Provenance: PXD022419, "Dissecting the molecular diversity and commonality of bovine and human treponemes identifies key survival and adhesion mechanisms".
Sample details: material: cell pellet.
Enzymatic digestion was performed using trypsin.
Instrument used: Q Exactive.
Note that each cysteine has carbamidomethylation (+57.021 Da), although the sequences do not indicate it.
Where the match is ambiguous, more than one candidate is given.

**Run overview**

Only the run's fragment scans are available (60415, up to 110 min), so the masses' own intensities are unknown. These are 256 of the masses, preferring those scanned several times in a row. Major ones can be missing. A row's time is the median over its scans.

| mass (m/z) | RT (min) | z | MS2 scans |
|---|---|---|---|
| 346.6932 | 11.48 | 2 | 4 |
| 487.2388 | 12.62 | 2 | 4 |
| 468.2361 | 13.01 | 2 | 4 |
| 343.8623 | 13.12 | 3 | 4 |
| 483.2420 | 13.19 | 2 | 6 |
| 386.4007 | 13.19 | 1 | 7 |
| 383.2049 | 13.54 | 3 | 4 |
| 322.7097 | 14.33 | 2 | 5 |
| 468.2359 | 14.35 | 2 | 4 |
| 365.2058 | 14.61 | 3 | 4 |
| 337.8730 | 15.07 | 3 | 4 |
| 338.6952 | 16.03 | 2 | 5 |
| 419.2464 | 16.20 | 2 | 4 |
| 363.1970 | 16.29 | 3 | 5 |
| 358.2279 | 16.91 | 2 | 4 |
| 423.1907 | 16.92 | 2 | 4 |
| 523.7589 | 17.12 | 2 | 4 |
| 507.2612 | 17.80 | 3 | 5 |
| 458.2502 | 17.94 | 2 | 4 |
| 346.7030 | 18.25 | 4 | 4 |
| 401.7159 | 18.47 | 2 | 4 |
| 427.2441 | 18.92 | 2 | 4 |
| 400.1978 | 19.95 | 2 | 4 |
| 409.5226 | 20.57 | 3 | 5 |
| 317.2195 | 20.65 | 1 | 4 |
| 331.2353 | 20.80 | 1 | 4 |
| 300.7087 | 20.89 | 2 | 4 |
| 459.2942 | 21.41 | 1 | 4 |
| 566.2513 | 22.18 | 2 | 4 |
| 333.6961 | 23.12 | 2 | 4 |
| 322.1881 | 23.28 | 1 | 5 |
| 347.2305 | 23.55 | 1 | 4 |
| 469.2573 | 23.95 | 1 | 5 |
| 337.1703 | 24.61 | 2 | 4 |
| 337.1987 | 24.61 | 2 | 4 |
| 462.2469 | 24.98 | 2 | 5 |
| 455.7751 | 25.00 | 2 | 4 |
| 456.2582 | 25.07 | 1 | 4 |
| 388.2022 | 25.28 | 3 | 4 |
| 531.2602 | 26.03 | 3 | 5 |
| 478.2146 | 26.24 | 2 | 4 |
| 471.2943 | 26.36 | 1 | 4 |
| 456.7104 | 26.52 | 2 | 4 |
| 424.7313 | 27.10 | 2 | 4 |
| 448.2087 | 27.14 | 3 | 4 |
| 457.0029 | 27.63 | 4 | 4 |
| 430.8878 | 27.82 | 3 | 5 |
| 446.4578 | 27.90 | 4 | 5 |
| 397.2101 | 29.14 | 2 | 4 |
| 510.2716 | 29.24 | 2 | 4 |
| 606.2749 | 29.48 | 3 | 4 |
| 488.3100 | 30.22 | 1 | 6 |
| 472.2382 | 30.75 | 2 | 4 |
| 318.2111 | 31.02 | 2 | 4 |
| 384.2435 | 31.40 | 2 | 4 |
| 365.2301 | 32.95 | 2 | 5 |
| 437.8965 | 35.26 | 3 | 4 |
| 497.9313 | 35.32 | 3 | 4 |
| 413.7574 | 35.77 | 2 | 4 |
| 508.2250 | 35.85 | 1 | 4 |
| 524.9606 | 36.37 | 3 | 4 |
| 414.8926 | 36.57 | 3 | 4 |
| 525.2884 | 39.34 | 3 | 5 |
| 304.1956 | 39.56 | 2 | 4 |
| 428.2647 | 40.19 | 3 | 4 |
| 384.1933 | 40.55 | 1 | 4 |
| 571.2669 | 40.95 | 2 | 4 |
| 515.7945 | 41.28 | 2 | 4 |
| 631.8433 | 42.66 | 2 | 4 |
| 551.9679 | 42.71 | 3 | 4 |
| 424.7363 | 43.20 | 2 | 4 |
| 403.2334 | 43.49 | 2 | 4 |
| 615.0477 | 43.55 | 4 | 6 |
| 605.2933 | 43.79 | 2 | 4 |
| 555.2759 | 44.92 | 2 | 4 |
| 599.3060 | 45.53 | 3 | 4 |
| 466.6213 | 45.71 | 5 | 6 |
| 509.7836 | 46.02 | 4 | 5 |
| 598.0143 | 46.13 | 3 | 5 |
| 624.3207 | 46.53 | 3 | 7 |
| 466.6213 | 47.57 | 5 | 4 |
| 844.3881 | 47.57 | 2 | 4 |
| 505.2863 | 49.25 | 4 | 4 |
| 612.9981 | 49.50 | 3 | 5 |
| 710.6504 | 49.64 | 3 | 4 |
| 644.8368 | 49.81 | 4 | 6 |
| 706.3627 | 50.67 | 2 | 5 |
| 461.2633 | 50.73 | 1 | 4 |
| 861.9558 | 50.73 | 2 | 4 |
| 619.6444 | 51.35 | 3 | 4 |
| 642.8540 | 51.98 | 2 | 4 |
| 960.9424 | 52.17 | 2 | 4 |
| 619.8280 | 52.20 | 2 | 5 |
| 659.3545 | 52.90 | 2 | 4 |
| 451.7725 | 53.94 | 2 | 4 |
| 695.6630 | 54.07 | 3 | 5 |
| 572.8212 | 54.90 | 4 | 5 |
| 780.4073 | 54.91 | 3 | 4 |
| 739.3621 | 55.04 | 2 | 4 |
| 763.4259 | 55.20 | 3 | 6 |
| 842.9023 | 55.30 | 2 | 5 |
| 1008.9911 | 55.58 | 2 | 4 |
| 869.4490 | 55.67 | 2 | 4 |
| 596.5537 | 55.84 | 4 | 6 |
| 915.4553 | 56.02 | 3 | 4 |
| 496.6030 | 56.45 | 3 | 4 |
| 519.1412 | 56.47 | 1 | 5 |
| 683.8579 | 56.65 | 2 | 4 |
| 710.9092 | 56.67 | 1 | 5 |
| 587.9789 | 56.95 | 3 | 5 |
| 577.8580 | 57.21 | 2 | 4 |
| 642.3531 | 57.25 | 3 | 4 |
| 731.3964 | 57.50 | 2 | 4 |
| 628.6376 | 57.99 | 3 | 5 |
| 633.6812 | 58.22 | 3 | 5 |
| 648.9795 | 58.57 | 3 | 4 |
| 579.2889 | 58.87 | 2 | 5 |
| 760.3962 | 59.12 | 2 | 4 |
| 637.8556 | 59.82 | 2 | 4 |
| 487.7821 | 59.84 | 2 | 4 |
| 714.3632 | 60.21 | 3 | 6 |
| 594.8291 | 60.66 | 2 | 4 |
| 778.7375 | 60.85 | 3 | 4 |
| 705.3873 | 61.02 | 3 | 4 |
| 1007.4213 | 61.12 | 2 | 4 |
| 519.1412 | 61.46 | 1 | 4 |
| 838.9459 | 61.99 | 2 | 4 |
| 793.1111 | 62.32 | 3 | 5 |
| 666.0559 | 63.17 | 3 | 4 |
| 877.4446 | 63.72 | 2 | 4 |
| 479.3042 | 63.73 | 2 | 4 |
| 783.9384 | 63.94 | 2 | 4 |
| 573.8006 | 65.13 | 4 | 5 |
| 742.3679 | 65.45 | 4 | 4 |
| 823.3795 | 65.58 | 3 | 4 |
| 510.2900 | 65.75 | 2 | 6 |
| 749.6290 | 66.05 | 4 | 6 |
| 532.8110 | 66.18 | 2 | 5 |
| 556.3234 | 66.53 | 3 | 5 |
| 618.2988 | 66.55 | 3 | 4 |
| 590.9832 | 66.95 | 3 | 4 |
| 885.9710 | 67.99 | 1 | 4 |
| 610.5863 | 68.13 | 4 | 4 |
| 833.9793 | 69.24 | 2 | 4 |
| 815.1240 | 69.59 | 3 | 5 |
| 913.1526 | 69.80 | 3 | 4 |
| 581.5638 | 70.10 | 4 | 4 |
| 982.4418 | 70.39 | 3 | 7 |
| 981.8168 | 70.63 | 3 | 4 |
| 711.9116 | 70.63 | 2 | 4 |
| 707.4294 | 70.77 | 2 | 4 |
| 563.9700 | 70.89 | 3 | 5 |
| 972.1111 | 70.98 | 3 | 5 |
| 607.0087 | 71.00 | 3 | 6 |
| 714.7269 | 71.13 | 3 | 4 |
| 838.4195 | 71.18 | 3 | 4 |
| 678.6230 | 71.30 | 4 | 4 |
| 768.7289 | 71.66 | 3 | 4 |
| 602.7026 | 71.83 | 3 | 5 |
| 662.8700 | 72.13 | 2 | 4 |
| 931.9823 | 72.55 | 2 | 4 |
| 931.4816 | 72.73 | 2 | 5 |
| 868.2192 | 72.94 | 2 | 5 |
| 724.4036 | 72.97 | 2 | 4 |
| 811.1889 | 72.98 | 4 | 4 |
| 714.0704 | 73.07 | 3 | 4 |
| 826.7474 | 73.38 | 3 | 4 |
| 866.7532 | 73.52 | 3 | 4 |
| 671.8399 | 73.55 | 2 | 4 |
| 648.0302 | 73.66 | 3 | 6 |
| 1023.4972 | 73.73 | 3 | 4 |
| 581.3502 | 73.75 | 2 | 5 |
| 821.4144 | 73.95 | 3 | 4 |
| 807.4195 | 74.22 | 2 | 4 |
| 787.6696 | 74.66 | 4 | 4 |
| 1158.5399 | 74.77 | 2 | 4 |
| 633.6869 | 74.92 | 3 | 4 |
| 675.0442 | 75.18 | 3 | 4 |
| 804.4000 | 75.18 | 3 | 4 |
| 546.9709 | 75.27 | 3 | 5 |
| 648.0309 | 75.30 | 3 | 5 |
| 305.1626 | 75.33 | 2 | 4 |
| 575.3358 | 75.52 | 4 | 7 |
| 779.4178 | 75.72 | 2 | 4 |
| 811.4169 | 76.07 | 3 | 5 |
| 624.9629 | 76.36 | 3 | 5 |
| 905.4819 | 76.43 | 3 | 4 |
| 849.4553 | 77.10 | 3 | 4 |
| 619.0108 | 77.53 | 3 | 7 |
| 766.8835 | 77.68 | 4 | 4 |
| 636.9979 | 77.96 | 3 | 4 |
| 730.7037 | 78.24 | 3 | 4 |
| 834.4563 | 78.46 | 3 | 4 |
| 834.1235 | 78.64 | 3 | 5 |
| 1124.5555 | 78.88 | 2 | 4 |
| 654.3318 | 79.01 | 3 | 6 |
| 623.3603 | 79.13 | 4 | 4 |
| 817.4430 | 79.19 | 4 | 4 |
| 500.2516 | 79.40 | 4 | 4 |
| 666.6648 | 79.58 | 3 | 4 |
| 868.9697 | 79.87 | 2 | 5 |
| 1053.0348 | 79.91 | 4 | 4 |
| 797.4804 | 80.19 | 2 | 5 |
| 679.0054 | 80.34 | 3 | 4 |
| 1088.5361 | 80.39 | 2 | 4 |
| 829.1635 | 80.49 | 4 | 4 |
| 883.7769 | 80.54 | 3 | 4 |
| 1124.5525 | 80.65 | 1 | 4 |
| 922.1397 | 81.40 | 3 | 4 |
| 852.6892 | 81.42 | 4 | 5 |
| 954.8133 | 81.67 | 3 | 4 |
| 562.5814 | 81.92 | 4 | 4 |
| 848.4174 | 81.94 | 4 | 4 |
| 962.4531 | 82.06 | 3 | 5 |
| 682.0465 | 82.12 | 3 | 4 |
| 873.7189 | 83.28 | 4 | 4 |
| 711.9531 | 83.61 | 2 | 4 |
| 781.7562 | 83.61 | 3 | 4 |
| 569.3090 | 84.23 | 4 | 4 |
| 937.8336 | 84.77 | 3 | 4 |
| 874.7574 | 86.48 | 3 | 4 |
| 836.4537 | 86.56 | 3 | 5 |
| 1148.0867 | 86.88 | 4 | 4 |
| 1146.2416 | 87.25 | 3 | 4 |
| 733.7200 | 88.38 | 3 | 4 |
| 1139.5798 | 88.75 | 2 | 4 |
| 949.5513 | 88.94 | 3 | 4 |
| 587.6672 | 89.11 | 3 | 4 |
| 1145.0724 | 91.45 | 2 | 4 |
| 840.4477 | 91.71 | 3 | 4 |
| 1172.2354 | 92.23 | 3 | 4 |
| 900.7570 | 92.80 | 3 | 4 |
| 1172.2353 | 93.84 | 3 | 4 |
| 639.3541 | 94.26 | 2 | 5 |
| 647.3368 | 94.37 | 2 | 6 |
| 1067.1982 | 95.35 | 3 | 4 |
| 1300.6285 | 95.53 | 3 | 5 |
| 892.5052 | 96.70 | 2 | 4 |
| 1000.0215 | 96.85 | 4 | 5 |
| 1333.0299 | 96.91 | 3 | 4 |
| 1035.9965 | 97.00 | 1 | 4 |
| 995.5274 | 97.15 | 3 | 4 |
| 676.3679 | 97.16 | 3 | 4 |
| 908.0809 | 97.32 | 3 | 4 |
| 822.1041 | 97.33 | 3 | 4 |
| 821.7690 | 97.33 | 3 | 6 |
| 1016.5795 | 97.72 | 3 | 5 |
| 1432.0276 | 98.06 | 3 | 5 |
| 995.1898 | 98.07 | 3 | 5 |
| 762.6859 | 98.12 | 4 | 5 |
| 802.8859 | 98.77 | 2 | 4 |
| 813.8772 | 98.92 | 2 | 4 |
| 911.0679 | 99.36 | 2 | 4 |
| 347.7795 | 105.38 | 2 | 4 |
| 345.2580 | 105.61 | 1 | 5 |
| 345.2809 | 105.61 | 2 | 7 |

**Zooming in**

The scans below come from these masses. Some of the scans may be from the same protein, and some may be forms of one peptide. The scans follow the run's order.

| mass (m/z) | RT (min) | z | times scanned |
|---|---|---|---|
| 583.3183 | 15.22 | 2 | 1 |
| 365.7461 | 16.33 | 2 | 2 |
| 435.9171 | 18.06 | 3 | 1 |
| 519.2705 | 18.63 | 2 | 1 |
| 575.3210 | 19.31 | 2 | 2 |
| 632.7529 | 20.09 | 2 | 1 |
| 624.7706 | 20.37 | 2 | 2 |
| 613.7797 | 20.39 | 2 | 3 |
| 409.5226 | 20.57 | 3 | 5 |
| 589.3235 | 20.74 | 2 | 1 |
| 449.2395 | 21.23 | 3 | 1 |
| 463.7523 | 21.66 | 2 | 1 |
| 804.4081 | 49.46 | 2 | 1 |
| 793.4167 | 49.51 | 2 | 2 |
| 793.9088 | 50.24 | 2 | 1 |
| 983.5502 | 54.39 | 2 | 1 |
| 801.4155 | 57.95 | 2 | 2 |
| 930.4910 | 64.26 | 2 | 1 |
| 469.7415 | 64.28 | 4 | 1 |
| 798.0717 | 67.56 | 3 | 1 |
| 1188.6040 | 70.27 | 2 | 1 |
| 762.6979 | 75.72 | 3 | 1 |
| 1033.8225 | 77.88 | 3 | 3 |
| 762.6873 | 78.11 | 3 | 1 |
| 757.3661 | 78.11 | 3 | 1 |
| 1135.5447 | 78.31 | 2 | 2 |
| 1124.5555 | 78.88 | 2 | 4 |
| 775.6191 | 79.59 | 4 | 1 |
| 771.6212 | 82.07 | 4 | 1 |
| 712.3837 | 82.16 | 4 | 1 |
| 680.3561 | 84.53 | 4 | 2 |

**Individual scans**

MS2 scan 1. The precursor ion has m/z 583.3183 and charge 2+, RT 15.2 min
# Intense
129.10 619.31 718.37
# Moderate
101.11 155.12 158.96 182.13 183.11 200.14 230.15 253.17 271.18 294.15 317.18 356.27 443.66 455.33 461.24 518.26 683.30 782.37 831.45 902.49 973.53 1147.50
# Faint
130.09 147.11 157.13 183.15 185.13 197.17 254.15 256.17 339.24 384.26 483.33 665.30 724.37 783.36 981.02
Proposed peptide: KAAIVTGGSSM[Oxidation]K
Chance of being right: 99%
Next best: n/a
Source protein: Iron-containing alcohol dehydrogenase (FUT82_07395, A0AAE6IT57, Treponema phagedenis)
Peaks accounted for:
ion	m/z
y_1-H2O	129.10
y_7-CH4SO	619.31
y_8-CH4SO	718.37
y_6-CH4SO	518.26
a_4	356.27
y_7	683.30
b_2	200.14
b_3-H2O	253.17
b_2-H2O	182.13
b_3	271.18
y_8	782.37
b_2-NH3	183.11
a_1	101.11
y_2	294.15
a_5	455.33
y_5-CH4SO	461.24
y_3-CH4SO	317.18
y_2-CH4SO	230.15
b_4	384.26
internal-AAI	256.17
y_1-NH3	130.09
y_1	147.11
b_3-NH3	254.15
b_5	483.33
y_7-H2O	665.30

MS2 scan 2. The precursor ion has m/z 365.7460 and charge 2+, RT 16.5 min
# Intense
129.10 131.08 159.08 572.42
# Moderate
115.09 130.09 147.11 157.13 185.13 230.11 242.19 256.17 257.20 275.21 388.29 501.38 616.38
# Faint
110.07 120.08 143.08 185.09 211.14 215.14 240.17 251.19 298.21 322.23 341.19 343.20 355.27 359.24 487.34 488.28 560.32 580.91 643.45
Proposed peptide: SAALLKK
Chance of being right: 90%
Next best: SAAILKK (10%)
Leucine and isoleucine cannot be told apart here.
Source protein: Iron-containing alcohol dehydrogenase (FUT82_07395, A0AAE6IT57, Treponema phagedenis)
Peaks accounted for under the best match:
ion	m/z
a_2	131.08
y_1-H2O	129.10
b_2	159.08
y_5	572.42
y_2	275.21
internal-LK	242.19
y_3	388.29
internal-AL	185.13
b_3	230.11
y_4	501.38
y_1	147.11
y_1-NH3	130.09
internal-AL-CO	157.13
internal-AAL	256.17
y_2-H2O	257.20
internal-AA-CO	115.09
internal-AA	143.08
y_6	643.45
y_6++	322.23
internal-ALL	298.21
b_4	343.20
y_4++	251.19
internal-LLK	355.27

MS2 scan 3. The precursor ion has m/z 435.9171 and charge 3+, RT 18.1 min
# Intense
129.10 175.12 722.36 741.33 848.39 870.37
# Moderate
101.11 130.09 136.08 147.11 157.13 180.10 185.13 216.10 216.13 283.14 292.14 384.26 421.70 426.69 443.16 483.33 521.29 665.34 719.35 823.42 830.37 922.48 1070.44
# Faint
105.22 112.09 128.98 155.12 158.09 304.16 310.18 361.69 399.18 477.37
Relative to scan 1, this peptide measures about 140.11 Da heavier. Recurring here: scan 1's b_4 and b_5. Shifted by that mass: scan 1's y_7 to 823.42 (y_8 here), y_8 to 922.48 (y_9 here).
Proposed peptide: KAAIVTGGSSMKR
Chance of being right: 99%
Next best: n/a
Source protein: Iron-containing alcohol dehydrogenase (FUT82_07395, A0AAE6IT57, Treponema phagedenis)
Peaks accounted for:
ion	m/z
y_1	175.12
y_7	722.36
y_8	823.42
b_4	384.26
y_6	665.34
y_4	521.29
b_5	483.33
y_9	922.48
a_1	101.11
internal-TGG	216.10
y_7++	361.69
Imm-R-NH3	112.09
y_1-NH3	158.09

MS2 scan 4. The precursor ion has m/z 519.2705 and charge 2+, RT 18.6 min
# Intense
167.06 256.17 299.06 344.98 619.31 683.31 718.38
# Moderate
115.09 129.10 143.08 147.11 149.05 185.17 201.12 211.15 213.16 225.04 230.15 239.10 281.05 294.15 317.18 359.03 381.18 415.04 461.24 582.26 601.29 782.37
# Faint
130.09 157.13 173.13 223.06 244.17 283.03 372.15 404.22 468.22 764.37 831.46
Relative to scan 1, this peptide measures about 128.10 Da lighter. The peaks in common include that scan's y_1, y_2, y_7 and y_8. Shifted by that mass: scan 1's b_3 to 143.08 (b_2 here), b_4 to 256.17 (b_3 here).
Proposed peptide: AAIVTGGSSM[Oxidation]K
Chance of being right: 99%
Next best: n/a
Source protein: Iron-containing alcohol dehydrogenase (FUT82_07395, A0AAE6IT57, Treponema phagedenis)
Peaks accounted for:
ion	m/z
y_7-CH4SO	619.31
b_3	256.17
y_8-CH4SO	718.38
y_7	683.31
y_6	582.26
y_8	782.37
b_2	143.08
a_2	115.09
y_1-H2O	129.10
y_3-CH4SO	317.18
y_5-CH4SO	461.24
y_2	294.15
y_2-CH4SO	230.15
y_3	381.18
y_1	147.11
y_8-H2O	764.37
y_4	468.22
y_4-CH4SO	404.22
y_9-CH4SO	831.46
y_1-NH3	130.09

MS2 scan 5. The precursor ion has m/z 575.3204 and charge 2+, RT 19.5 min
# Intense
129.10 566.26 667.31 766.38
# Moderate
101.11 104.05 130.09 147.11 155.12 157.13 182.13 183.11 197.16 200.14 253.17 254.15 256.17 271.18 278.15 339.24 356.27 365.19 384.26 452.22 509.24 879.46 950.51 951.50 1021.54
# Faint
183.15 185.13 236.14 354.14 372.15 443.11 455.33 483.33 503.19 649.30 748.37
Compared with scan 1, the neutral mass is about 16.00 Da lighter. Shared peaks include that scan's b_2, b_3, b_4, b_5 and y_1. Moved by the same mass: scan 1's y_2 to 278.15, y_7 to 667.31, y_8 to 766.38.
Proposed peptide: KAAIVTGGSSMK
Chance of being right: 99%
Next best: n/a
Source protein: Iron-containing alcohol dehydrogenase (FUT82_07395, A0AAE6IT57, Treponema phagedenis)
Peaks accounted for:
ion	m/z
y_1-H2O	129.10
y_7	667.31
y_8	766.38
y_6	566.26
y_1	147.11
y_10	950.51
y_9	879.46
y_11	1021.54
a_4	356.27
y_3	365.19
y_1-NH3	130.09
b_2-NH3	183.11
y_2	278.15
b_3	271.18
b_2-H2O	182.13
internal-AAI	256.17
b_3-NH3	254.15
Imm-M	104.05
a_1	101.11
internal-AI-CO	157.13
b_4	384.26
b_3-H2O	253.17
y_4	452.22
b_2	200.14
y_5	509.24
internal-AI	185.13
a_5	455.33
y_7-H2O	649.30
b_5	483.33
y_8-H2O	748.37

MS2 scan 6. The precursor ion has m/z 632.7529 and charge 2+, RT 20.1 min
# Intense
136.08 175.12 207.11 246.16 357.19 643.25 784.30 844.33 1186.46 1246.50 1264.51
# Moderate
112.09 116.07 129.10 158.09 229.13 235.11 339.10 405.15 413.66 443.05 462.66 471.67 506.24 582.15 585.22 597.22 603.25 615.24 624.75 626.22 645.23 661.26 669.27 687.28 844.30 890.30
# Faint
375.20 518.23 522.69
Proposed peptide: AYADGKDMEAR and a calcium ion in place of two protons (+37.947 Da), position not fixed by the fragments
Chance of being right: 90%
Next best: n/a
Source protein: Iron-containing alcohol dehydrogenase (FUT82_07395, A0AAE6IT57, Treponema phagedenis)
Peaks accounted for:
ion	m/z
y_1	175.12
y_7	844.33
Imm-Y	136.08
y_2	246.16
a_2	207.11
y_3-H2O	357.19
y_4	506.24
Imm-R-NH3	112.09
b_2	235.11
y_1-NH3	158.09
y_7-H2O++	413.66
b_8	890.30
y_8-NH3++	471.67
y_2-NH3	229.13
internal-GKD[Cation:Ca]	339.10
y_3	375.20

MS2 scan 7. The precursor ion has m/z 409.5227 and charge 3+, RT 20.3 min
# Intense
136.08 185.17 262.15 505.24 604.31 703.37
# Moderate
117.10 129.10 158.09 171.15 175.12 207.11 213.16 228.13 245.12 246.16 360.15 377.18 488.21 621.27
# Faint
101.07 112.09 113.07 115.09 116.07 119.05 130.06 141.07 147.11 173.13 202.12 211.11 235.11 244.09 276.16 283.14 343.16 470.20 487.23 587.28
Against scan 6, this peptide measures about 37.94 Da lighter. The peaks in common include that scan's b_2, y_1 and y_2.
Proposed peptide: AYADGKDMEAR
Chance of being right: 90%
Next best: n/a
Source protein: Iron-containing alcohol dehydrogenase (FUT82_07395, A0AAE6IT57, Treponema phagedenis)
Peaks accounted for:
ion	m/z
Imm-Y	136.08
y_1	175.12
y_5	621.27
a_2	207.11
y_1-NH3	158.09
y_9-NH3++	488.21
y_2	246.16
Imm-R-NH3	112.09
b_2	235.11
Likely interfering peptide: IVVQDSR, charge 2, m/z 408.73; its peaks: b_2 213.16, y_2 262.15, y_3 377.18, y_4 505.24, y_5 604.31, y_6 703.37

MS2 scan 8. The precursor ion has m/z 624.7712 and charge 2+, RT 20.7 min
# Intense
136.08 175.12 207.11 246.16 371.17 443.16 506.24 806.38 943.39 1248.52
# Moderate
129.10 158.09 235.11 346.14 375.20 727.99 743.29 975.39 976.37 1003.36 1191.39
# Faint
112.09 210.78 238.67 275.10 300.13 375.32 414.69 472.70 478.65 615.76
Compared with scan 7, the neutral mass is about 21.98 Da heavier. Recurring here: that scan's b_2, y_1 and y_2.
Proposed peptide: AYADGKDMEAR with a sodium ion in place of a proton (+21.982 Da); the site is not settled
Chance of being right: 90%
Next best: n/a
Source protein: Iron-containing alcohol dehydrogenase (FUT82_07395, A0AAE6IT57, Treponema phagedenis)
Peaks accounted for:
ion	m/z
b_4	443.16
y_7	806.38
y_2	246.16
y_1	175.12
y_4	506.24
y_8	943.39
Imm-Y	136.08
a_2	207.11
b_7	743.29
b_2	235.11
b_9	1003.36
y_1-NH3	158.09
y_3	375.20
a_9	975.39
Imm-R-NH3	112.09
parent-H2O++	615.76

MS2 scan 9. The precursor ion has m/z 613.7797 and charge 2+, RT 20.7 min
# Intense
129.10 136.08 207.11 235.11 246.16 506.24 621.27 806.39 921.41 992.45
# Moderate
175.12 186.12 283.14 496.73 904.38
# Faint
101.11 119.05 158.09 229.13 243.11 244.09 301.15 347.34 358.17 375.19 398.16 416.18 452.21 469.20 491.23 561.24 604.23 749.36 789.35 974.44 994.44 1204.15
The same neutral mass as scan 7, at another charge and at about the same time. The peaks in common include scan 7's b_2, y_1, y_2 and y_5.
Proposed peptide: AYADGKDMEAR
Chance of being right: 99%
Next best: n/a
Source protein: Iron-containing alcohol dehydrogenase (FUT82_07395, A0AAE6IT57, Treponema phagedenis)
Peaks accounted for:
ion	m/z
Imm-Y	136.08
a_2	207.11
y_7	806.39
y_8	921.41
y_9	992.45
b_2	235.11
y_5	621.27
y_2	246.16
y_4	506.24
y_1	175.12
y_8-NH3	904.38
y_9++	496.73
internal-GK	186.12
y_6	749.36
y_2-NH3	229.13
y_1-NH3	158.09
internal-DGK	301.15
internal-DGKD	416.18
y_9-H2O	974.44
y_5-NH3	604.23
y_8-H2O++	452.21
y_3-NH3	358.17
Imm-K	101.11
internal-ADG	244.09

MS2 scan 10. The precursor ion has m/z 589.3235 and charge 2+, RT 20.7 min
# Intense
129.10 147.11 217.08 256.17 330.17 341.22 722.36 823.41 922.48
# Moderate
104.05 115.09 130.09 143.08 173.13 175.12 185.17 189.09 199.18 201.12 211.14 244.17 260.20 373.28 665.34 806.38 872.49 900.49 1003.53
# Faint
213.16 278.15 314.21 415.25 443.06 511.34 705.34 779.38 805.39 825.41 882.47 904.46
Compared with scan 3, this peptide measures about 128.10 Da lighter. The peaks in common include that scan's y_1, y_6, y_7, y_8 and y_9. Moved by the same mass: scan 3's b_4 to 256.17 (b_3 here).
Proposed peptide: AAIVTGGSSMKR
Chance of being right: 99%
Next best: n/a
Source protein: Iron-containing alcohol dehydrogenase (FUT82_07395, A0AAE6IT57, Treponema phagedenis)
Peaks accounted for:
ion	m/z
y_8	823.41
y_9	922.48
y_7	722.36
b_3	256.17
y_1	175.12
b_2	143.08
y_6	665.34
internal-VT	201.12
internal-IV-CO	185.17
y_8-NH3	806.38
internal-VT-CO	173.13
b_11	1003.53
Imm-M	104.05
a_2	115.09
internal-IVT	314.21
y_7-NH3	705.34
internal-IV	213.16

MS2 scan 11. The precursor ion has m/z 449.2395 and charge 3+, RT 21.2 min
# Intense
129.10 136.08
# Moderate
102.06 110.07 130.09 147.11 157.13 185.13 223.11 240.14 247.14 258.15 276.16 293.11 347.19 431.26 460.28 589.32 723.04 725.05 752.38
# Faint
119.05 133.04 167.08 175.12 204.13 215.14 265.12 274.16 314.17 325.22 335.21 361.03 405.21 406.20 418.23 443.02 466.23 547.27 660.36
Proposed peptide: KYSSKYELAEK
Chance of being right: 99%
Next best: n/a
Source protein: Iron-containing alcohol dehydrogenase (FUT82_07395, A0AAE6IT57, Treponema phagedenis)
Peaks accounted for:
ion	m/z
y_1-H2O	129.10
Imm-Y	136.08
y_1	147.11
y_1-NH3	130.09
y_2-H2O	258.15
y_3	347.19
y_2	276.16
y_6	752.38
Imm-E	102.06
y_5	589.32
internal-YE	293.11
y_4	460.28
internal-LA-CO	157.13
internal-LA	185.13
internal-ELA	314.17
internal-YE-CO	265.12
b_4	466.23
internal-YEL	406.20
b_2-H2O	274.16

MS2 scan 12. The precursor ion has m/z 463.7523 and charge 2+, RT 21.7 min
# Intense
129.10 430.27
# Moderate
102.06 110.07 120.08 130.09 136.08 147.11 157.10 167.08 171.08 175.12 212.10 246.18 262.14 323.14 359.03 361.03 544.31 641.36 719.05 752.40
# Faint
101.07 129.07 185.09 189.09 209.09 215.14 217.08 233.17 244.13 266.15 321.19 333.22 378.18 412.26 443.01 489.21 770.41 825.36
Proposed peptide: GVEPNPSVK
Chance of being right: 99%
Next best: n/a
Source protein: Iron-containing alcohol dehydrogenase (FUT82_07395, A0AAE6IT57, Treponema phagedenis)
Peaks accounted for:
ion	m/z
a_2	129.10
y_4	430.27
b_2	157.10
y_6	641.36
Imm-E	102.06
y_1	147.11
internal-PN	212.10
y_1-NH3	130.09
y_7-H2O	752.40
y_5	544.31
internal-PS-H2O	167.08
y_2	246.18
y_3	333.22
y_4-H2O	412.26
y_7	770.41
internal-PS	185.09
y_6++	321.19

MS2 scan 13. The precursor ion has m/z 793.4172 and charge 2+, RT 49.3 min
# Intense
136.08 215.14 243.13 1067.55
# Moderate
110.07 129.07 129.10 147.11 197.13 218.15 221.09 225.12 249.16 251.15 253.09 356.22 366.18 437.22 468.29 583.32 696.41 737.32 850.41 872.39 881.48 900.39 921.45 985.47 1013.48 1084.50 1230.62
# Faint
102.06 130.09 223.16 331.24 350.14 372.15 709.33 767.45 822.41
Proposed peptide: EIIYGENALDHLAK
Chance of being right: 99%
Next best: n/a
Source protein: Iron-containing alcohol dehydrogenase (FUT82_07395, A0AAE6IT57, Treponema phagedenis)
Peaks accounted for:
ion	m/z
a_2	215.14
b_2	243.13
Imm-Y	136.08
y_10	1067.55
y_11	1230.62
y_4	468.29
internal-HL	251.15
internal-LDH	366.18
Imm-H	110.07
y_5	583.32
b_2-H2O	225.12
y_8	881.48
y_1	147.11
b_3	356.22
y_6	696.41
internal-ALDH	437.22
y_2	218.15
internal-DH	253.09
y_1-H2O	129.10
internal-YG	221.09
y_1-NH3	130.09
y_3	331.24
a_1	102.06
y_7	767.45
internal-HL-CO	223.16
internal-YGE	350.14
internal-GENA	372.15

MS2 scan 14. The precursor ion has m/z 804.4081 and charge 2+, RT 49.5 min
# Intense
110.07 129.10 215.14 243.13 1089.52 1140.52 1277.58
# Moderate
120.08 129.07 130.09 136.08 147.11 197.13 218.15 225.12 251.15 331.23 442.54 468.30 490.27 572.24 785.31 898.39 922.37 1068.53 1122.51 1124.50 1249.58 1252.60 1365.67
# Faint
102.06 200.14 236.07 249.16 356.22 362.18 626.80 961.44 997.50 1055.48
Relative to scan 13, this peptide measures about 21.98 Da heavier. Shared peaks include scan 13's b_2, b_3, y_1, y_2, y_3 and y_4. Shifted by that mass: that scan's y_10 to 1089.52, y_11 to 1252.60.
Proposed peptide: EIIYGENALDHLAK and a sodium ion in place of a proton (+21.982 Da), position not fixed by the fragments
Chance of being right: 90%
Next best: n/a
Source protein: Iron-containing alcohol dehydrogenase (FUT82_07395, A0AAE6IT57, Treponema phagedenis)
Peaks accounted for:
ion	m/z
a_2	215.14
b_10	1140.52
Imm-H	110.07
b_2	243.13
b_11	1277.58
y_10	1089.52
y_1-H2O	129.10
y_11	1252.60
Imm-Y	136.08
y_1	147.11
y_2	218.15
y_1-NH3	130.09
y_12	1365.67
internal-HL	251.15
y_4	468.30
b_10-H2O	1122.51
b_2-H2O	225.12
y_3	331.23
b_3	356.22
y_2-H2O	200.14
a_1	102.06
y_11++	626.80

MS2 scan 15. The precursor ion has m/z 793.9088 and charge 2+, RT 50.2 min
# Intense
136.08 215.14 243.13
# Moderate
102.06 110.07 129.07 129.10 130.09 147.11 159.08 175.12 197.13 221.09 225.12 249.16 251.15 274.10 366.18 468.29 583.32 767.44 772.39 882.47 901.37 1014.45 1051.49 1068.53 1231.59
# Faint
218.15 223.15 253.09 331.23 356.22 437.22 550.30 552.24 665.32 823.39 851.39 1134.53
Against scan 13, this peptide measures about 0.98 Da heavier. Recurring here: scan 13's b_2, b_3, y_1, y_2, y_3, y_4, y_5 and y_7. Shifted by that mass: scan 13's y_8 to 882.47, y_10 to 1068.53, y_11 to 1231.59.
Proposed peptide: EIIYGEN[Deamidated]ALDHLAK
Chance of being right: 99%
Next best: n/a
Source protein: Iron-containing alcohol dehydrogenase (FUT82_07395, A0AAE6IT57, Treponema phagedenis)
Peaks accounted for:
ion	m/z
a_2	215.14
b_2	243.13
Imm-Y	136.08
y_10	1068.53
y_8	882.47
y_4	468.29
y_7	767.44
y_11	1231.59
Imm-H	110.07
internal-LDH	366.18
internal-HL	251.15
b_2-H2O	225.12
y_1-H2O	129.10
y_5	583.32
internal-YG	221.09
y_1	147.11
a_1	102.06
y_1-NH3	130.09
y_10-NH3	1051.49
y_3	331.23
b_3	356.22
internal-ALDH	437.22
internal-HL-CO	223.15
y_2	218.15
internal-DH	253.09

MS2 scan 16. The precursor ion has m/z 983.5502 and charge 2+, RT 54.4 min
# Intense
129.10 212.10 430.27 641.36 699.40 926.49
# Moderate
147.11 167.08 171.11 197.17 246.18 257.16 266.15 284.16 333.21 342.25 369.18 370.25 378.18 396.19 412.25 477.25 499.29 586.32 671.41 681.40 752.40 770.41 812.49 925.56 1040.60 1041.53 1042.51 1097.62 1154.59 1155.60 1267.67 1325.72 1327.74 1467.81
Against scan 12, the neutral mass is about 1039.60 Da heavier. Shared peaks include scan 12's y_1, y_2, y_3, y_4, y_6 and y_7.
Proposed peptide: KAGIESIIIDGVEPNPSVK
Chance of being right: 99%
Next best: n/a
Source protein: Iron-containing alcohol dehydrogenase (FUT82_07395, A0AAE6IT57, Treponema phagedenis)
Peaks accounted for:
ion	m/z
y_6	641.36
y_4	430.27
y_9	926.49
internal-PN	212.10
y_1-H2O	129.10
b_7	699.40
y_10	1041.53
b_8	812.49
b_13	1325.72
a_7	671.41
y_1	147.11
a_4	342.25
b_6	586.32
b_5	499.29
y_2	246.18
internal-PSV-H2O	266.15
b_4	370.25
y_14	1467.81
b_3	257.16
internal-PSV	284.16
y_3	333.21
y_7-H2O	752.40
b_7-H2O	681.40
y_4-H2O	412.25
y_7	770.41
internal-PNPS	396.19
b_10	1040.60
internal-GI	171.11
b_11	1097.62

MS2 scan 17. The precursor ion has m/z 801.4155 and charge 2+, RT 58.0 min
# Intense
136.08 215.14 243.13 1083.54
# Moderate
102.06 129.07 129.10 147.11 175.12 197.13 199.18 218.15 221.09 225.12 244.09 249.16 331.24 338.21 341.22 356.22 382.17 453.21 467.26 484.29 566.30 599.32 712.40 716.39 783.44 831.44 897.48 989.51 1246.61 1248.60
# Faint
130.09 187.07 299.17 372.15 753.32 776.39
Against scan 13, this peptide measures about 16.00 Da heavier. Shared peaks include that scan's b_2, b_3, y_1, y_2 and y_3. Shifted by that mass: that scan's y_4 to 484.29, y_5 to 599.32, y_6 to 712.40, y_7 to 783.44, y_8 to 897.48.
Proposed peptide: EIIYGENALDH[Oxidation]LAK
Chance of being right: 90%
Next best: n/a
Source protein: Iron-containing alcohol dehydrogenase (FUT82_07395, A0AAE6IT57, Treponema phagedenis)
Peaks accounted for:
ion	m/z
a_2	215.14
b_2	243.13
Imm-Y	136.08
y_10	1083.54
y_5	599.32
y_6	712.40
y_8	897.48
y_4-NH3	467.26
y_11	1246.61
b_2-H2O	225.12
y_7	783.44
y_1-H2O	129.10
internal-ALDH[Oxidation]	453.21
internal-LDH[Oxidation]	382.17
y_4	484.29
y_1	147.11
internal-EN	244.09
a_1	102.06
internal-YG	221.09
y_3	331.24
b_3	356.22
y_2	218.15
b_3-H2O	338.21
y_1-NH3	130.09
internal-NAL	299.17
internal-GENA	372.15
internal-GE	187.07

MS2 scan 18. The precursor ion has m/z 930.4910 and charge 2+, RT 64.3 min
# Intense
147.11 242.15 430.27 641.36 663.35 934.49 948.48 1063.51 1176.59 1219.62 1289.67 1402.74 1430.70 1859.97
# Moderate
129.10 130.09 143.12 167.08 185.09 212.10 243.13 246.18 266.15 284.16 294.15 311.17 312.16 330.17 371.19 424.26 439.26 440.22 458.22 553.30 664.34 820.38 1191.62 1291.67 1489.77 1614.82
Against scan 16, this peptide measures about 106.12 Da lighter. Recurring here: that scan's y_1, y_2, y_4 and y_6. Shifted by that mass: scan 16's b_13 to 1219.62 (b_12 here).
Proposed peptide: AGIESIIIDGVEPNPSVK with a sodium ion in place of a proton (+21.982 Da); the site is not settled
Chance of being right: 90%
Next best: n/a
Source protein: Iron-containing alcohol dehydrogenase (FUT82_07395, A0AAE6IT57, Treponema phagedenis)
Peaks accounted for:
ion	m/z
y_12	1289.67
y_11	1176.59
y_9	948.48
parent	1859.97
y_4	430.27
b_3	242.15
b_14	1430.70
b_12	1219.62
y_10	1063.51
y_13	1402.74
y_6	641.36
y_1	147.11
b_6-H2O	553.30
b_5-H2O	440.22
y_2	246.18
y_1-H2O	129.10
y_1-NH3	130.09
y_14	1489.77
b_4	371.19
b_5	458.22
internal-PSV-H2O	266.15
internal-PN	212.10
internal-PS	185.09
internal-IES	330.17
internal-IES-H2O	312.16
internal-PS-H2O	167.08
internal-IE	243.13
internal-PSV	284.16
a_12	1191.62
b_16	1614.82

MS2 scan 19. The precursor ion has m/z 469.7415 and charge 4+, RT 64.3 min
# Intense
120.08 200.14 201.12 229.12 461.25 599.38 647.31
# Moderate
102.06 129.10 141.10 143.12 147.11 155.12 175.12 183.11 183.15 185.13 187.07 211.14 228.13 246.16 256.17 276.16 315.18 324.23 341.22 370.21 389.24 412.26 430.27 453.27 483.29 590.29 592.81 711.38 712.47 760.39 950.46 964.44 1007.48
Proposed peptide: AGIESIIIDGVEPNPSVK with a calcium ion in place of two protons (+37.947 Da); the site is not settled
Chance of being right: 40%
Next best: something unlisted (60%)
Source protein: Iron-containing alcohol dehydrogenase (FUT82_07395, A0AAE6IT57, Treponema phagedenis), if the peptide is right
Peaks accounted for:
ion	m/z
b_10	1007.48
y_1-H2O	129.10
y_1	147.11
b_9	950.46
Imm-E	102.06
y_4	430.27
y_4-H2O	412.26

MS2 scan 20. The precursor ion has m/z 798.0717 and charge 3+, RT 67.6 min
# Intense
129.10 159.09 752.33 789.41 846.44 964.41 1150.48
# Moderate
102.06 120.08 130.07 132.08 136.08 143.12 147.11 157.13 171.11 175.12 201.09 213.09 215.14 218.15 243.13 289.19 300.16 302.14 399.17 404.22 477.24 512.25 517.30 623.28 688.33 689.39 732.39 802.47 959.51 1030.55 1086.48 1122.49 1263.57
Proposed peptide: KM[Oxidation]AEFEPDWIVAIGGGSALDAAK
Chance of being right: 99%
Next best: n/a
Source protein: Iron-containing alcohol dehydrogenase (FUT82_07395, A0AAE6IT57, Treponema phagedenis)
Peaks accounted for:
ion	m/z
Imm-W	159.09
b_9	1150.48
y_10	846.44
b_8	964.41
b_6	752.33
y_1-H2O	129.10
y_9	789.41
Imm-F	120.08
y_11	959.51
y_4	404.22
internal-PDW	399.17
internal-PD	213.09
y_3	289.19
y_1	147.11
a_9	1122.49
b_10	1263.57
y_12	1030.55
b_6-CH4SO	688.33
y_5	517.30
y_2	218.15
Imm-E	102.06
internal-PDWI	512.25
internal-AE	201.09
internal-ALD	300.16
y_8	732.39
internal-VA-CO	143.12
internal-VA	171.11
b_5	623.28

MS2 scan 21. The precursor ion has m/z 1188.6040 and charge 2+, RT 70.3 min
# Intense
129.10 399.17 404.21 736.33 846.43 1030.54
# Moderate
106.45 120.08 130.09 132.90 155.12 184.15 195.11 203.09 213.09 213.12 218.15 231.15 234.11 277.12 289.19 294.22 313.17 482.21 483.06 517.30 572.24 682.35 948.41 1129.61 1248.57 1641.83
Against scan 20, this peptide measures about 16.00 Da lighter. The peaks in common include scan 20's y_2, y_3, y_4, y_5, y_10 and y_12. Shifted by that mass: scan 20's b_6 to 736.33, b_8 to 948.41.
Proposed peptide: KMAEFEPDWIVAIGGGSALDAAK
Chance of being right: 90%
Next best: n/a
Source protein: Iron-containing alcohol dehydrogenase (FUT82_07395, A0AAE6IT57, Treponema phagedenis)
Peaks accounted for:
ion	m/z
y_10	846.43
b_6	736.33
y_1-H2O	129.10
y_12	1030.54
internal-PDW	399.17
y_4	404.21
y_13	1129.61
y_3	289.19
Imm-F	120.08
b_8	948.41
y_5	517.30
internal-EF	277.12
internal-PD	213.09
y_1-NH3	130.09
y_2	218.15
b_3-H2O	313.17
internal-MA	203.09

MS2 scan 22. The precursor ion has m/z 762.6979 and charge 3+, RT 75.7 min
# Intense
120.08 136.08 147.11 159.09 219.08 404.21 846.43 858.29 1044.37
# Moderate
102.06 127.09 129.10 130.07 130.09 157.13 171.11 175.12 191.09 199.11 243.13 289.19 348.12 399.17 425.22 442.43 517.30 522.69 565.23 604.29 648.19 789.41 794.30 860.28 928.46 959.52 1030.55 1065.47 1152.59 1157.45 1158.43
Compared with scan 20, this peptide measures about 106.12 Da lighter. The peaks in common include scan 20's y_1, y_3, y_4, y_5, y_9, y_10, y_11 and y_12. Shifted by that mass: that scan's b_8 to 858.29 (b_7 here), b_9 to 1044.37 (b_8 here), b_10 to 1157.45 (b_9 here).
Proposed peptide: M[Oxidation]AEFEPDWIVAIGGGSALDAAK plus a sodium ion in place of a proton (+21.982 Da), site not determined
Chance of being right: 90%
Next best: n/a
Source protein: Iron-containing alcohol dehydrogenase (FUT82_07395, A0AAE6IT57, Treponema phagedenis)
Peaks accounted for:
ion	m/z
y_10	846.43
Imm-W	159.09
b_8	1044.37
Imm-F	120.08
b_7	858.29
b_2	219.08
y_1	147.11
y_4	404.21
y_1-H2O	129.10
a_2	191.09
y_3	289.19
y_5	517.30
y_1-NH3	130.09
Imm-E	102.06
b_3	348.12
y_12	1030.55
internal-VA	171.11
b_9	1157.45
b_7-CH4SO	794.30
y_9	789.41
internal-PDW	399.17
y_11	959.52

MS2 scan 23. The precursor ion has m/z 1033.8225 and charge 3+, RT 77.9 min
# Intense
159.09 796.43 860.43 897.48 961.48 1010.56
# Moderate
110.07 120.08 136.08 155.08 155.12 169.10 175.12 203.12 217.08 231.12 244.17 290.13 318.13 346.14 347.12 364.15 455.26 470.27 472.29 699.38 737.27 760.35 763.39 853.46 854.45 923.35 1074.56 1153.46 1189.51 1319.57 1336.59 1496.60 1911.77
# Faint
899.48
Proposed peptide: VMWCFYEHPAIDFTDIITPGSM[Oxidation]PSLR
Chance of being right: 90%
Next best: n/a
Source protein: Iron-containing alcohol dehydrogenase (FUT82_07395, A0AAE6IT57, Treponema phagedenis)
Peaks accounted for:
ion	m/z
y_8-CH4SO	796.43
y_8	860.43
Imm-W	159.09
y_9	961.48
y_9-CH4SO	897.48
y_10-CH4SO	1010.56
a_2	203.12
Imm-F	120.08
y_4	472.29
y_7-CH4SO	699.38
b_2	231.12
y_1	175.12
internal-WC	347.12
internal-DFT	364.15
Imm-H	110.07
y_10	1074.56
b_8	1153.46
internal-PA	169.10
internal-TD	217.08
internal-MW	318.13
internal-MW-CO	290.13
Imm-Y	136.08
y_4-NH3	455.26
internal-DFT-H2O	346.14
internal-PG	155.08

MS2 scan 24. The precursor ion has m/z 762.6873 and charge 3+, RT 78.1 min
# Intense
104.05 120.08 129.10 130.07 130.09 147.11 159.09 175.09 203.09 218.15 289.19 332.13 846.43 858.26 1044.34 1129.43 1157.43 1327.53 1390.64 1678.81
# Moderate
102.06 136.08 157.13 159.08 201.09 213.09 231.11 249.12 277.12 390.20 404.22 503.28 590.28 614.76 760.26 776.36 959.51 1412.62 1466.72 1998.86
Compared with scan 21, this peptide measures about 90.15 Da lighter. Shared peaks include scan 21's y_2, y_3, y_4 and y_10. Shifted by that mass: that scan's b_8 to 858.26 (b_7 here).
Proposed peptide: MAEFEPDWIVAIGGGSALDAAK + a calcium ion in place of two protons (+37.947 Da) (site open)
Chance of being right: 90%
Next best: n/a
Source protein: Iron-containing alcohol dehydrogenase (FUT82_07395, A0AAE6IT57, Treponema phagedenis)
Peaks accounted for:
ion	m/z
b_7	858.26
Imm-M	104.05
a_2	175.09
a_9	1129.43
Imm-F	120.08
b_2	203.09
y_1-H2O	129.10
y_10	846.43
y_1	147.11
b_8	1044.34
y_17	1678.81
y_1-NH3	130.09
b_9	1157.43
y_3	289.19
Imm-W	159.09
b_11	1327.53
y_2	218.15
b_3	332.13
y_4	404.22
Imm-E	102.06
internal-EF-CO	249.12
internal-AE	201.09
internal-SA	159.08
internal-EF	277.12
y_11	959.51

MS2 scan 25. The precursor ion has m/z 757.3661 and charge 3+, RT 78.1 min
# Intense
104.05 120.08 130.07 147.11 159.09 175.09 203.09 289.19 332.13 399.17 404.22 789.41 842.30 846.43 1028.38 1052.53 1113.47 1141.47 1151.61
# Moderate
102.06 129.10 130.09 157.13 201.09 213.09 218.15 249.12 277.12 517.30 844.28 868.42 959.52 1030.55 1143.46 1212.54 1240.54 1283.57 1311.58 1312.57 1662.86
Compared with scan 22, this peptide measures about 16.00 Da lighter. Shared peaks include that scan's y_1, y_3, y_4, y_5, y_9, y_10, y_11 and y_12. Shifted by that mass: that scan's b_2 to 203.09, b_3 to 332.13, b_7 to 842.30, b_8 to 1028.38, b_9 to 1141.47.
Proposed peptide: MAEFEPDWIVAIGGGSALDAAK with a sodium ion in place of a proton (+21.982 Da) (unlocalised)
Chance of being right: 90%
Next best: n/a
Source protein: Iron-containing alcohol dehydrogenase (FUT82_07395, A0AAE6IT57, Treponema phagedenis)
Peaks accounted for:
ion	m/z
y_10	846.43
a_2	175.09
Imm-F	120.08
b_2	203.09
Imm-M	104.05
b_7	842.30
b_8	1028.38
a_9	1113.47
Imm-W	159.09
b_9	1141.47
y_4	404.22
y_3	289.19
b_3	332.13
y_1	147.11
y_9	789.41
y_1-H2O	129.10
y_17	1662.86
Imm-E	102.06
y_2	218.15
y_11	959.52
internal-EF-CO	249.12
b_10	1240.54
y_1-NH3	130.09
internal-AE	201.09
y_5	517.30
a_10	1212.54
y_12	1030.55
internal-EF	277.12
b_11	1311.58

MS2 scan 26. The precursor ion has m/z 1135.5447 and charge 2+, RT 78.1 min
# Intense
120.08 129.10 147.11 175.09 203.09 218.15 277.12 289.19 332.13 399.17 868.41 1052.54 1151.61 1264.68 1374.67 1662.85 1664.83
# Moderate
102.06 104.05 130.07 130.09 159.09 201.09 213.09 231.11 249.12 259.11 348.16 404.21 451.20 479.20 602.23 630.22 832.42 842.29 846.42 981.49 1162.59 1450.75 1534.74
Same neutral mass as scan 25, at another charge and at about the same time. A modification may sit on another residue here, which would move the fragments between the two sites. Shared peaks include scan 25's b_2, b_3, y_1, y_2, y_3 and y_17.
Proposed peptide: MAEFEPDWIVAIGGGSALDAAK, carrying a sodium ion in place of a proton (+21.982 Da) at an undetermined site
Chance of being right: 90%
Next best: n/a
Source protein: Iron-containing alcohol dehydrogenase (FUT82_07395, A0AAE6IT57, Treponema phagedenis)
Peaks accounted for:
ion	m/z
b_3	332.13
b_2	203.09
y_17	1662.85
a_2	175.09
y_1	147.11
y_1-H2O	129.10
y_2	218.15
y_3	289.19
Imm-F	120.08
internal-EF	277.12
internal-PDW	399.17
y_12	1052.54
y_10	868.41
y_13	1151.61
y_14	1264.68
y_15	1450.75
internal-AE	201.09
internal-PD	213.09
internal-EF-CO	249.12
b_4	479.20
y_1-NH3	130.09
Imm-E	102.06
Imm-W	159.09
internal-EF-H2O	259.11
y_11	981.49
a_4	451.20
Imm-M	104.05
internal-AEF	348.16

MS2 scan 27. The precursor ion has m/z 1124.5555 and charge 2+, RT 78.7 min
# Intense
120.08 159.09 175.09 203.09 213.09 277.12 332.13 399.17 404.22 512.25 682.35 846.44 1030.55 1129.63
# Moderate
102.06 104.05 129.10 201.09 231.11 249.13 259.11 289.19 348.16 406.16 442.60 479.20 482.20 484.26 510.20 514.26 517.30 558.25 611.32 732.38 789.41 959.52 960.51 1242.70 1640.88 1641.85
Against scan 26, the neutral mass is about 21.98 Da lighter. Shared peaks include that scan's b_2, b_3, b_4 and y_3. Moved by the same mass: scan 26's y_10 to 846.44, y_11 to 959.52, y_12 to 1030.55, y_13 to 1129.63, y_14 to 1242.70.
Proposed peptide: MAEFEPDWIVAIGGGSALDAAK
Chance of being right: 99%
Next best: n/a
Source protein: Iron-containing alcohol dehydrogenase (FUT82_07395, A0AAE6IT57, Treponema phagedenis)
Peaks accounted for:
ion	m/z
y_10	846.44
internal-PDW	399.17
y_12	1030.55
b_3	332.13
b_2	203.09
internal-PDWI	512.25
internal-EF	277.12
y_13	1129.63
internal-PD	213.09
internal-PDWIVA	682.35
a_2	175.09
Imm-W	159.09
y_4	404.22
Imm-F	120.08
internal-AE	201.09
y_11	959.52
y_9	789.41
y_17	1640.88
y_3	289.19
y_5	517.30
internal-EF-CO	249.13
internal-EF-H2O	259.11
Imm-E	102.06
y_14	1242.70
internal-PDWIV	611.32
y_1-H2O	129.10
internal-EFE	406.16
internal-AEF	348.16
y_8	732.38
Imm-M	104.05
b_4	479.20

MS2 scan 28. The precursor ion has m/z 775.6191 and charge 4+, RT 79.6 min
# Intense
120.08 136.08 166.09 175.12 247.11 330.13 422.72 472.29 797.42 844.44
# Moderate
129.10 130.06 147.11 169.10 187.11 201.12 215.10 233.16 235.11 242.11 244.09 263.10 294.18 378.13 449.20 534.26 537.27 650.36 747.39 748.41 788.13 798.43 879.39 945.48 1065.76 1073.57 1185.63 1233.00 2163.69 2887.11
Proposed peptide: VM[Oxidation]WCFYEHPAIDFTDIITPGSMPSLR
Chance of being right: 60%
Next best: something unlisted (40%)
Source protein: Iron-containing alcohol dehydrogenase (FUT82_07395, A0AAE6IT57, Treponema phagedenis), if the peptide is right
Peaks accounted for:
ion	m/z
y_8	844.44
Imm-F	120.08
Imm-Y	136.08
y_8++	422.72
b_2	247.11
y_1	175.12
y_4	472.29
y_7	747.39
internal-DF-CO	235.11
internal-DF	263.10
internal-PA	169.10
y_9	945.48
internal-PGS	242.11
internal-SL	201.12
Likely interfering peptide: VDDFYIFIDQFK, charge 2, m/z 775.39; its peaks: y_1 147.11, b_2 215.10, y_2 294.18, b_3 330.13, y_4 537.27, y_5 650.36, y_6 797.42, y_8 1073.57

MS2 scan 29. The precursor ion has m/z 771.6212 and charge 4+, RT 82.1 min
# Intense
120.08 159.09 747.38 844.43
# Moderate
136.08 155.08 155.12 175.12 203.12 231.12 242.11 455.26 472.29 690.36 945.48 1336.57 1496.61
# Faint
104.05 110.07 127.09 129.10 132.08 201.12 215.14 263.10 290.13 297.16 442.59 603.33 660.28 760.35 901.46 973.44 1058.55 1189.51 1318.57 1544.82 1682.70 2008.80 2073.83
Compared with scan 23, the neutral mass is about 15.99 Da lighter. Recurring here: that scan's b_2, y_1 and y_4. Moved by the same mass: scan 23's y_8 to 844.43, y_9 to 945.48.
Proposed peptide: VMWCFYEHPAIDFTDIITPGSMPSLR
Chance of being right: 90%
Next best: n/a
Source protein: Iron-containing alcohol dehydrogenase (FUT82_07395, A0AAE6IT57, Treponema phagedenis)
Peaks accounted for:
ion	m/z
y_8	844.43
Imm-W	159.09
Imm-F	120.08
y_7	747.38
a_2	203.12
y_9	945.48
y_4	472.29
y_6	690.36
y_1	175.12
b_2	231.12
internal-PG	155.08
y_4-NH3	455.26
internal-PGS	242.11
Imm-Y	136.08
internal-SL	201.12
y_5	603.33
internal-IT	215.14
Imm-M	104.05
Imm-H	110.07
internal-DF	263.10
internal-PG-CO	127.09

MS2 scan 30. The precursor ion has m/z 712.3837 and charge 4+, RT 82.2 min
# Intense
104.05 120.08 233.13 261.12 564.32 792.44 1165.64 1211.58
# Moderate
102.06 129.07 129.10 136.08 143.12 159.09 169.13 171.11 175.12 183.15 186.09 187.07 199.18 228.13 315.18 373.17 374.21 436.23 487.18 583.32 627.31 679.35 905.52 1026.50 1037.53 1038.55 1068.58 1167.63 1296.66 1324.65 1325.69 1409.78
Proposed peptide: IGGEFGVTHGLANAILMPYIIDFNRK
Chance of being right: 90%
Next best: n/a
Source protein: Iron-containing alcohol dehydrogenase (FUT82_07395, A0AAE6IT57, Treponema phagedenis)
Peaks accounted for:
ion	m/z
y_9	1165.64
Imm-F	120.08
internal-PY-CO	233.13
y_6	792.44
internal-PY	261.12
Imm-M	104.05
y_4	564.32
y_7	905.52
y_5	679.35
y_10	1296.66
b_2	171.11
y_8	1068.58
y_9++	583.32
a_2	143.12
Imm-Y	136.08
internal-PYI	374.21
y_1-H2O	129.10
b_14	1324.65
b_3	228.13
internal-GE	187.07
Imm-E	102.06
internal-AN	186.09
b_13++	627.31

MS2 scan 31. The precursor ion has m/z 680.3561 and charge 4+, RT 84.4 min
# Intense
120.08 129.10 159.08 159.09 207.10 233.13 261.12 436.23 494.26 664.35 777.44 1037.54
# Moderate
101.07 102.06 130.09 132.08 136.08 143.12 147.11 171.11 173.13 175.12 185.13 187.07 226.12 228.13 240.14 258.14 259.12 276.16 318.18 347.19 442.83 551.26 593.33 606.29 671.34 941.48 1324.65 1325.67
Relative to scan 30, the neutral mass is about 128.11 Da lighter. Shared peaks include scan 30's b_2, b_3 and b_14. Shifted by that mass: scan 30's y_9 to 1037.54 (y_8 here).
Proposed peptide: IGGEFGVTHGLANAILMPYIIDFNR
Chance of being right: 90%
Next best: n/a
Source protein: Iron-containing alcohol dehydrogenase (FUT82_07395, A0AAE6IT57, Treponema phagedenis)
Peaks accounted for:
ion	m/z
Imm-F	120.08
y_8	1037.54
y_5	664.35
y_3	436.23
internal-PY-CO	233.13
internal-PY	261.12
y_4	551.26
internal-GVT	258.14
b_14	1324.65
y_1	175.12
Imm-Y	136.08
Imm-E	102.06
b_2	171.11
internal-LA	185.13
b_3	228.13
a_2	143.12
internal-GVT-H2O	240.14
Likely interfering peptide: DALNKEFEQWIAVFAEK, charge 3, m/z 680.02; its peaks: y_1 147.11, b_2 187.07, y_2 276.16, y_3 347.19, y_4 494.26, y_5 593.33, b_6 671.34

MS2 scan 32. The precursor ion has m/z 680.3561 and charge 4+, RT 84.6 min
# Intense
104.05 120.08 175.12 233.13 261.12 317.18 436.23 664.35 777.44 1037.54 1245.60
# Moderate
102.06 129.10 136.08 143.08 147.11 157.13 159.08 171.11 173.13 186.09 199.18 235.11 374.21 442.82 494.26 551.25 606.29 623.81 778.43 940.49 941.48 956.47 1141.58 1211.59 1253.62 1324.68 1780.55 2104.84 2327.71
The same precursor as scan 31 and at about the same time. Recurring here: scan 31's b_2, b_14, y_1, y_3, y_4, y_5 and y_8.
Proposed peptide: IGGEFGVTHGLANAILMPYIIDFNR
Chance of being right: 90%
Next best: n/a
Source protein: Iron-containing alcohol dehydrogenase (FUT82_07395, A0AAE6IT57, Treponema phagedenis)
Peaks accounted for:
ion	m/z
y_8	1037.54
y_3	436.23
Imm-F	120.08
internal-PY-CO	233.13
y_5	664.35
Imm-M	104.05
y_6	777.44
internal-PY	261.12
y_1	175.12
b_14	1324.68
Imm-Y	136.08
y_4	551.25
b_13	1253.62
b_2	171.11
y_7	940.49
internal-AN	186.09
internal-PYI	374.21
Imm-E	102.06

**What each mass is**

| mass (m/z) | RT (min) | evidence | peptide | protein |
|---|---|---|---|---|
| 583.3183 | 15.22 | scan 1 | KAAIVTGGSSM[Oxidation]K | Iron-containing alcohol dehydrogenase (A0AAE6IT57) |
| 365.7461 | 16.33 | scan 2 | SAALLKK | Iron-containing alcohol dehydrogenase (A0AAE6IT57) |
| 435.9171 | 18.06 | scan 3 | KAAIVTGGSSMKR | Iron-containing alcohol dehydrogenase (A0AAE6IT57) |
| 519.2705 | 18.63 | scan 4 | AAIVTGGSSM[Oxidation]K | Iron-containing alcohol dehydrogenase (A0AAE6IT57) |
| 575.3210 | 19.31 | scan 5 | KAAIVTGGSSMK | Iron-containing alcohol dehydrogenase (A0AAE6IT57) |
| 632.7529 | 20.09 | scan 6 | AYADGKDMEAR plus a calcium ion in place of two protons (+37.947 Da), site not determined | Iron-containing alcohol dehydrogenase (A0AAE6IT57) |
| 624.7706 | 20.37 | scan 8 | AYADGKDMEAR plus a sodium ion in place of a proton (+21.982 Da), site not determined | Iron-containing alcohol dehydrogenase (A0AAE6IT57) |
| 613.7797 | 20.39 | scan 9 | AYADGKDMEAR | Iron-containing alcohol dehydrogenase (A0AAE6IT57) |
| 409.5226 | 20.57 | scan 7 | AYADGKDMEAR | Iron-containing alcohol dehydrogenase (A0AAE6IT57) |
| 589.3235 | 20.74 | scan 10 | AAIVTGGSSMKR | Iron-containing alcohol dehydrogenase (A0AAE6IT57) |
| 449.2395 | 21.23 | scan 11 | KYSSKYELAEK | Iron-containing alcohol dehydrogenase (A0AAE6IT57) |
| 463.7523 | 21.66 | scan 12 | GVEPNPSVK | Iron-containing alcohol dehydrogenase (A0AAE6IT57) |
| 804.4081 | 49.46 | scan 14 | EIIYGENALDHLAK plus a sodium ion in place of a proton (+21.982 Da), site not determined | Iron-containing alcohol dehydrogenase (A0AAE6IT57) |
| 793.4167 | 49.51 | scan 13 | EIIYGENALDHLAK | Iron-containing alcohol dehydrogenase (A0AAE6IT57) |
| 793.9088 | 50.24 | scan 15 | EIIYGEN[Deamidated]ALDHLAK | Iron-containing alcohol dehydrogenase (A0AAE6IT57) |
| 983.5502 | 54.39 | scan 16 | KAGIESIIIDGVEPNPSVK | Iron-containing alcohol dehydrogenase (A0AAE6IT57) |
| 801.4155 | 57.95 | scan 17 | EIIYGENALDH[Oxidation]LAK | Iron-containing alcohol dehydrogenase (A0AAE6IT57) |
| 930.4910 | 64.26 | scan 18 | AGIESIIIDGVEPNPSVK and a sodium ion in place of a proton (+21.982 Da), position not fixed by the fragments | Iron-containing alcohol dehydrogenase (A0AAE6IT57) |
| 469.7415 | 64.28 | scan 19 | AGIESIIIDGVEPNPSVK with a calcium ion in place of two protons (+37.947 Da) (unlocalised) (only a guess) | Iron-containing alcohol dehydrogenase (A0AAE6IT57), if the peptide is right |
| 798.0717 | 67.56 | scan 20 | KM[Oxidation]AEFEPDWIVAIGGGSALDAAK | Iron-containing alcohol dehydrogenase (A0AAE6IT57) |
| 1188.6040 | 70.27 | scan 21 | KMAEFEPDWIVAIGGGSALDAAK | Iron-containing alcohol dehydrogenase (A0AAE6IT57) |
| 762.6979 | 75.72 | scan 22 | M[Oxidation]AEFEPDWIVAIGGGSALDAAK plus a sodium ion in place of a proton (+21.982 Da), site not determined | Iron-containing alcohol dehydrogenase (A0AAE6IT57) |
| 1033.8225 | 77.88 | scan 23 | VMWCFYEHPAIDFTDIITPGSM[Oxidation]PSLR | Iron-containing alcohol dehydrogenase (A0AAE6IT57) |
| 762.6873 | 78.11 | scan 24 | MAEFEPDWIVAIGGGSALDAAK plus a calcium ion in place of two protons (+37.947 Da), site not determined | Iron-containing alcohol dehydrogenase (A0AAE6IT57) |
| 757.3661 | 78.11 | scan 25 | MAEFEPDWIVAIGGGSALDAAK + a sodium ion in place of a proton (+21.982 Da) (site open) | Iron-containing alcohol dehydrogenase (A0AAE6IT57) |
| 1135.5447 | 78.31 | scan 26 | MAEFEPDWIVAIGGGSALDAAK and a sodium ion in place of a proton (+21.982 Da), position not fixed by the fragments | Iron-containing alcohol dehydrogenase (A0AAE6IT57) |
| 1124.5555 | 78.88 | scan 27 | MAEFEPDWIVAIGGGSALDAAK | Iron-containing alcohol dehydrogenase (A0AAE6IT57) |
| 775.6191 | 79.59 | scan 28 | VM[Oxidation]WCFYEHPAIDFTDIITPGSMPSLR (uncertain) | Iron-containing alcohol dehydrogenase (A0AAE6IT57), if the peptide is right |
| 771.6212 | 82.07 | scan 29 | VMWCFYEHPAIDFTDIITPGSMPSLR | Iron-containing alcohol dehydrogenase (A0AAE6IT57) |
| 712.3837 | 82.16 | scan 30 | IGGEFGVTHGLANAILMPYIIDFNRK | Iron-containing alcohol dehydrogenase (A0AAE6IT57) |
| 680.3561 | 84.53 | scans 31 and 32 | IGGEFGVTHGLANAILMPYIIDFNR | Iron-containing alcohol dehydrogenase (A0AAE6IT57) |

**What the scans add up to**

- Scans 1, 2, 3, 4, 5, 6, 7, 8, 9, 10, 11, 12, 13, 14, 15, 16, 17, 18, 20, 21, 22, 23, 24, 25, 26, 27, 29, 30, 31 and 32: 16 peptides of Iron-containing alcohol dehydrogenase (FUT82_07395, A0AAE6IT57, Treponema phagedenis). These scans cover residues 11-24, 29-41, 48-72, 80-128, 230-240 and 269-304 of its 384 residues. Scans 19 and 28 may belong here too.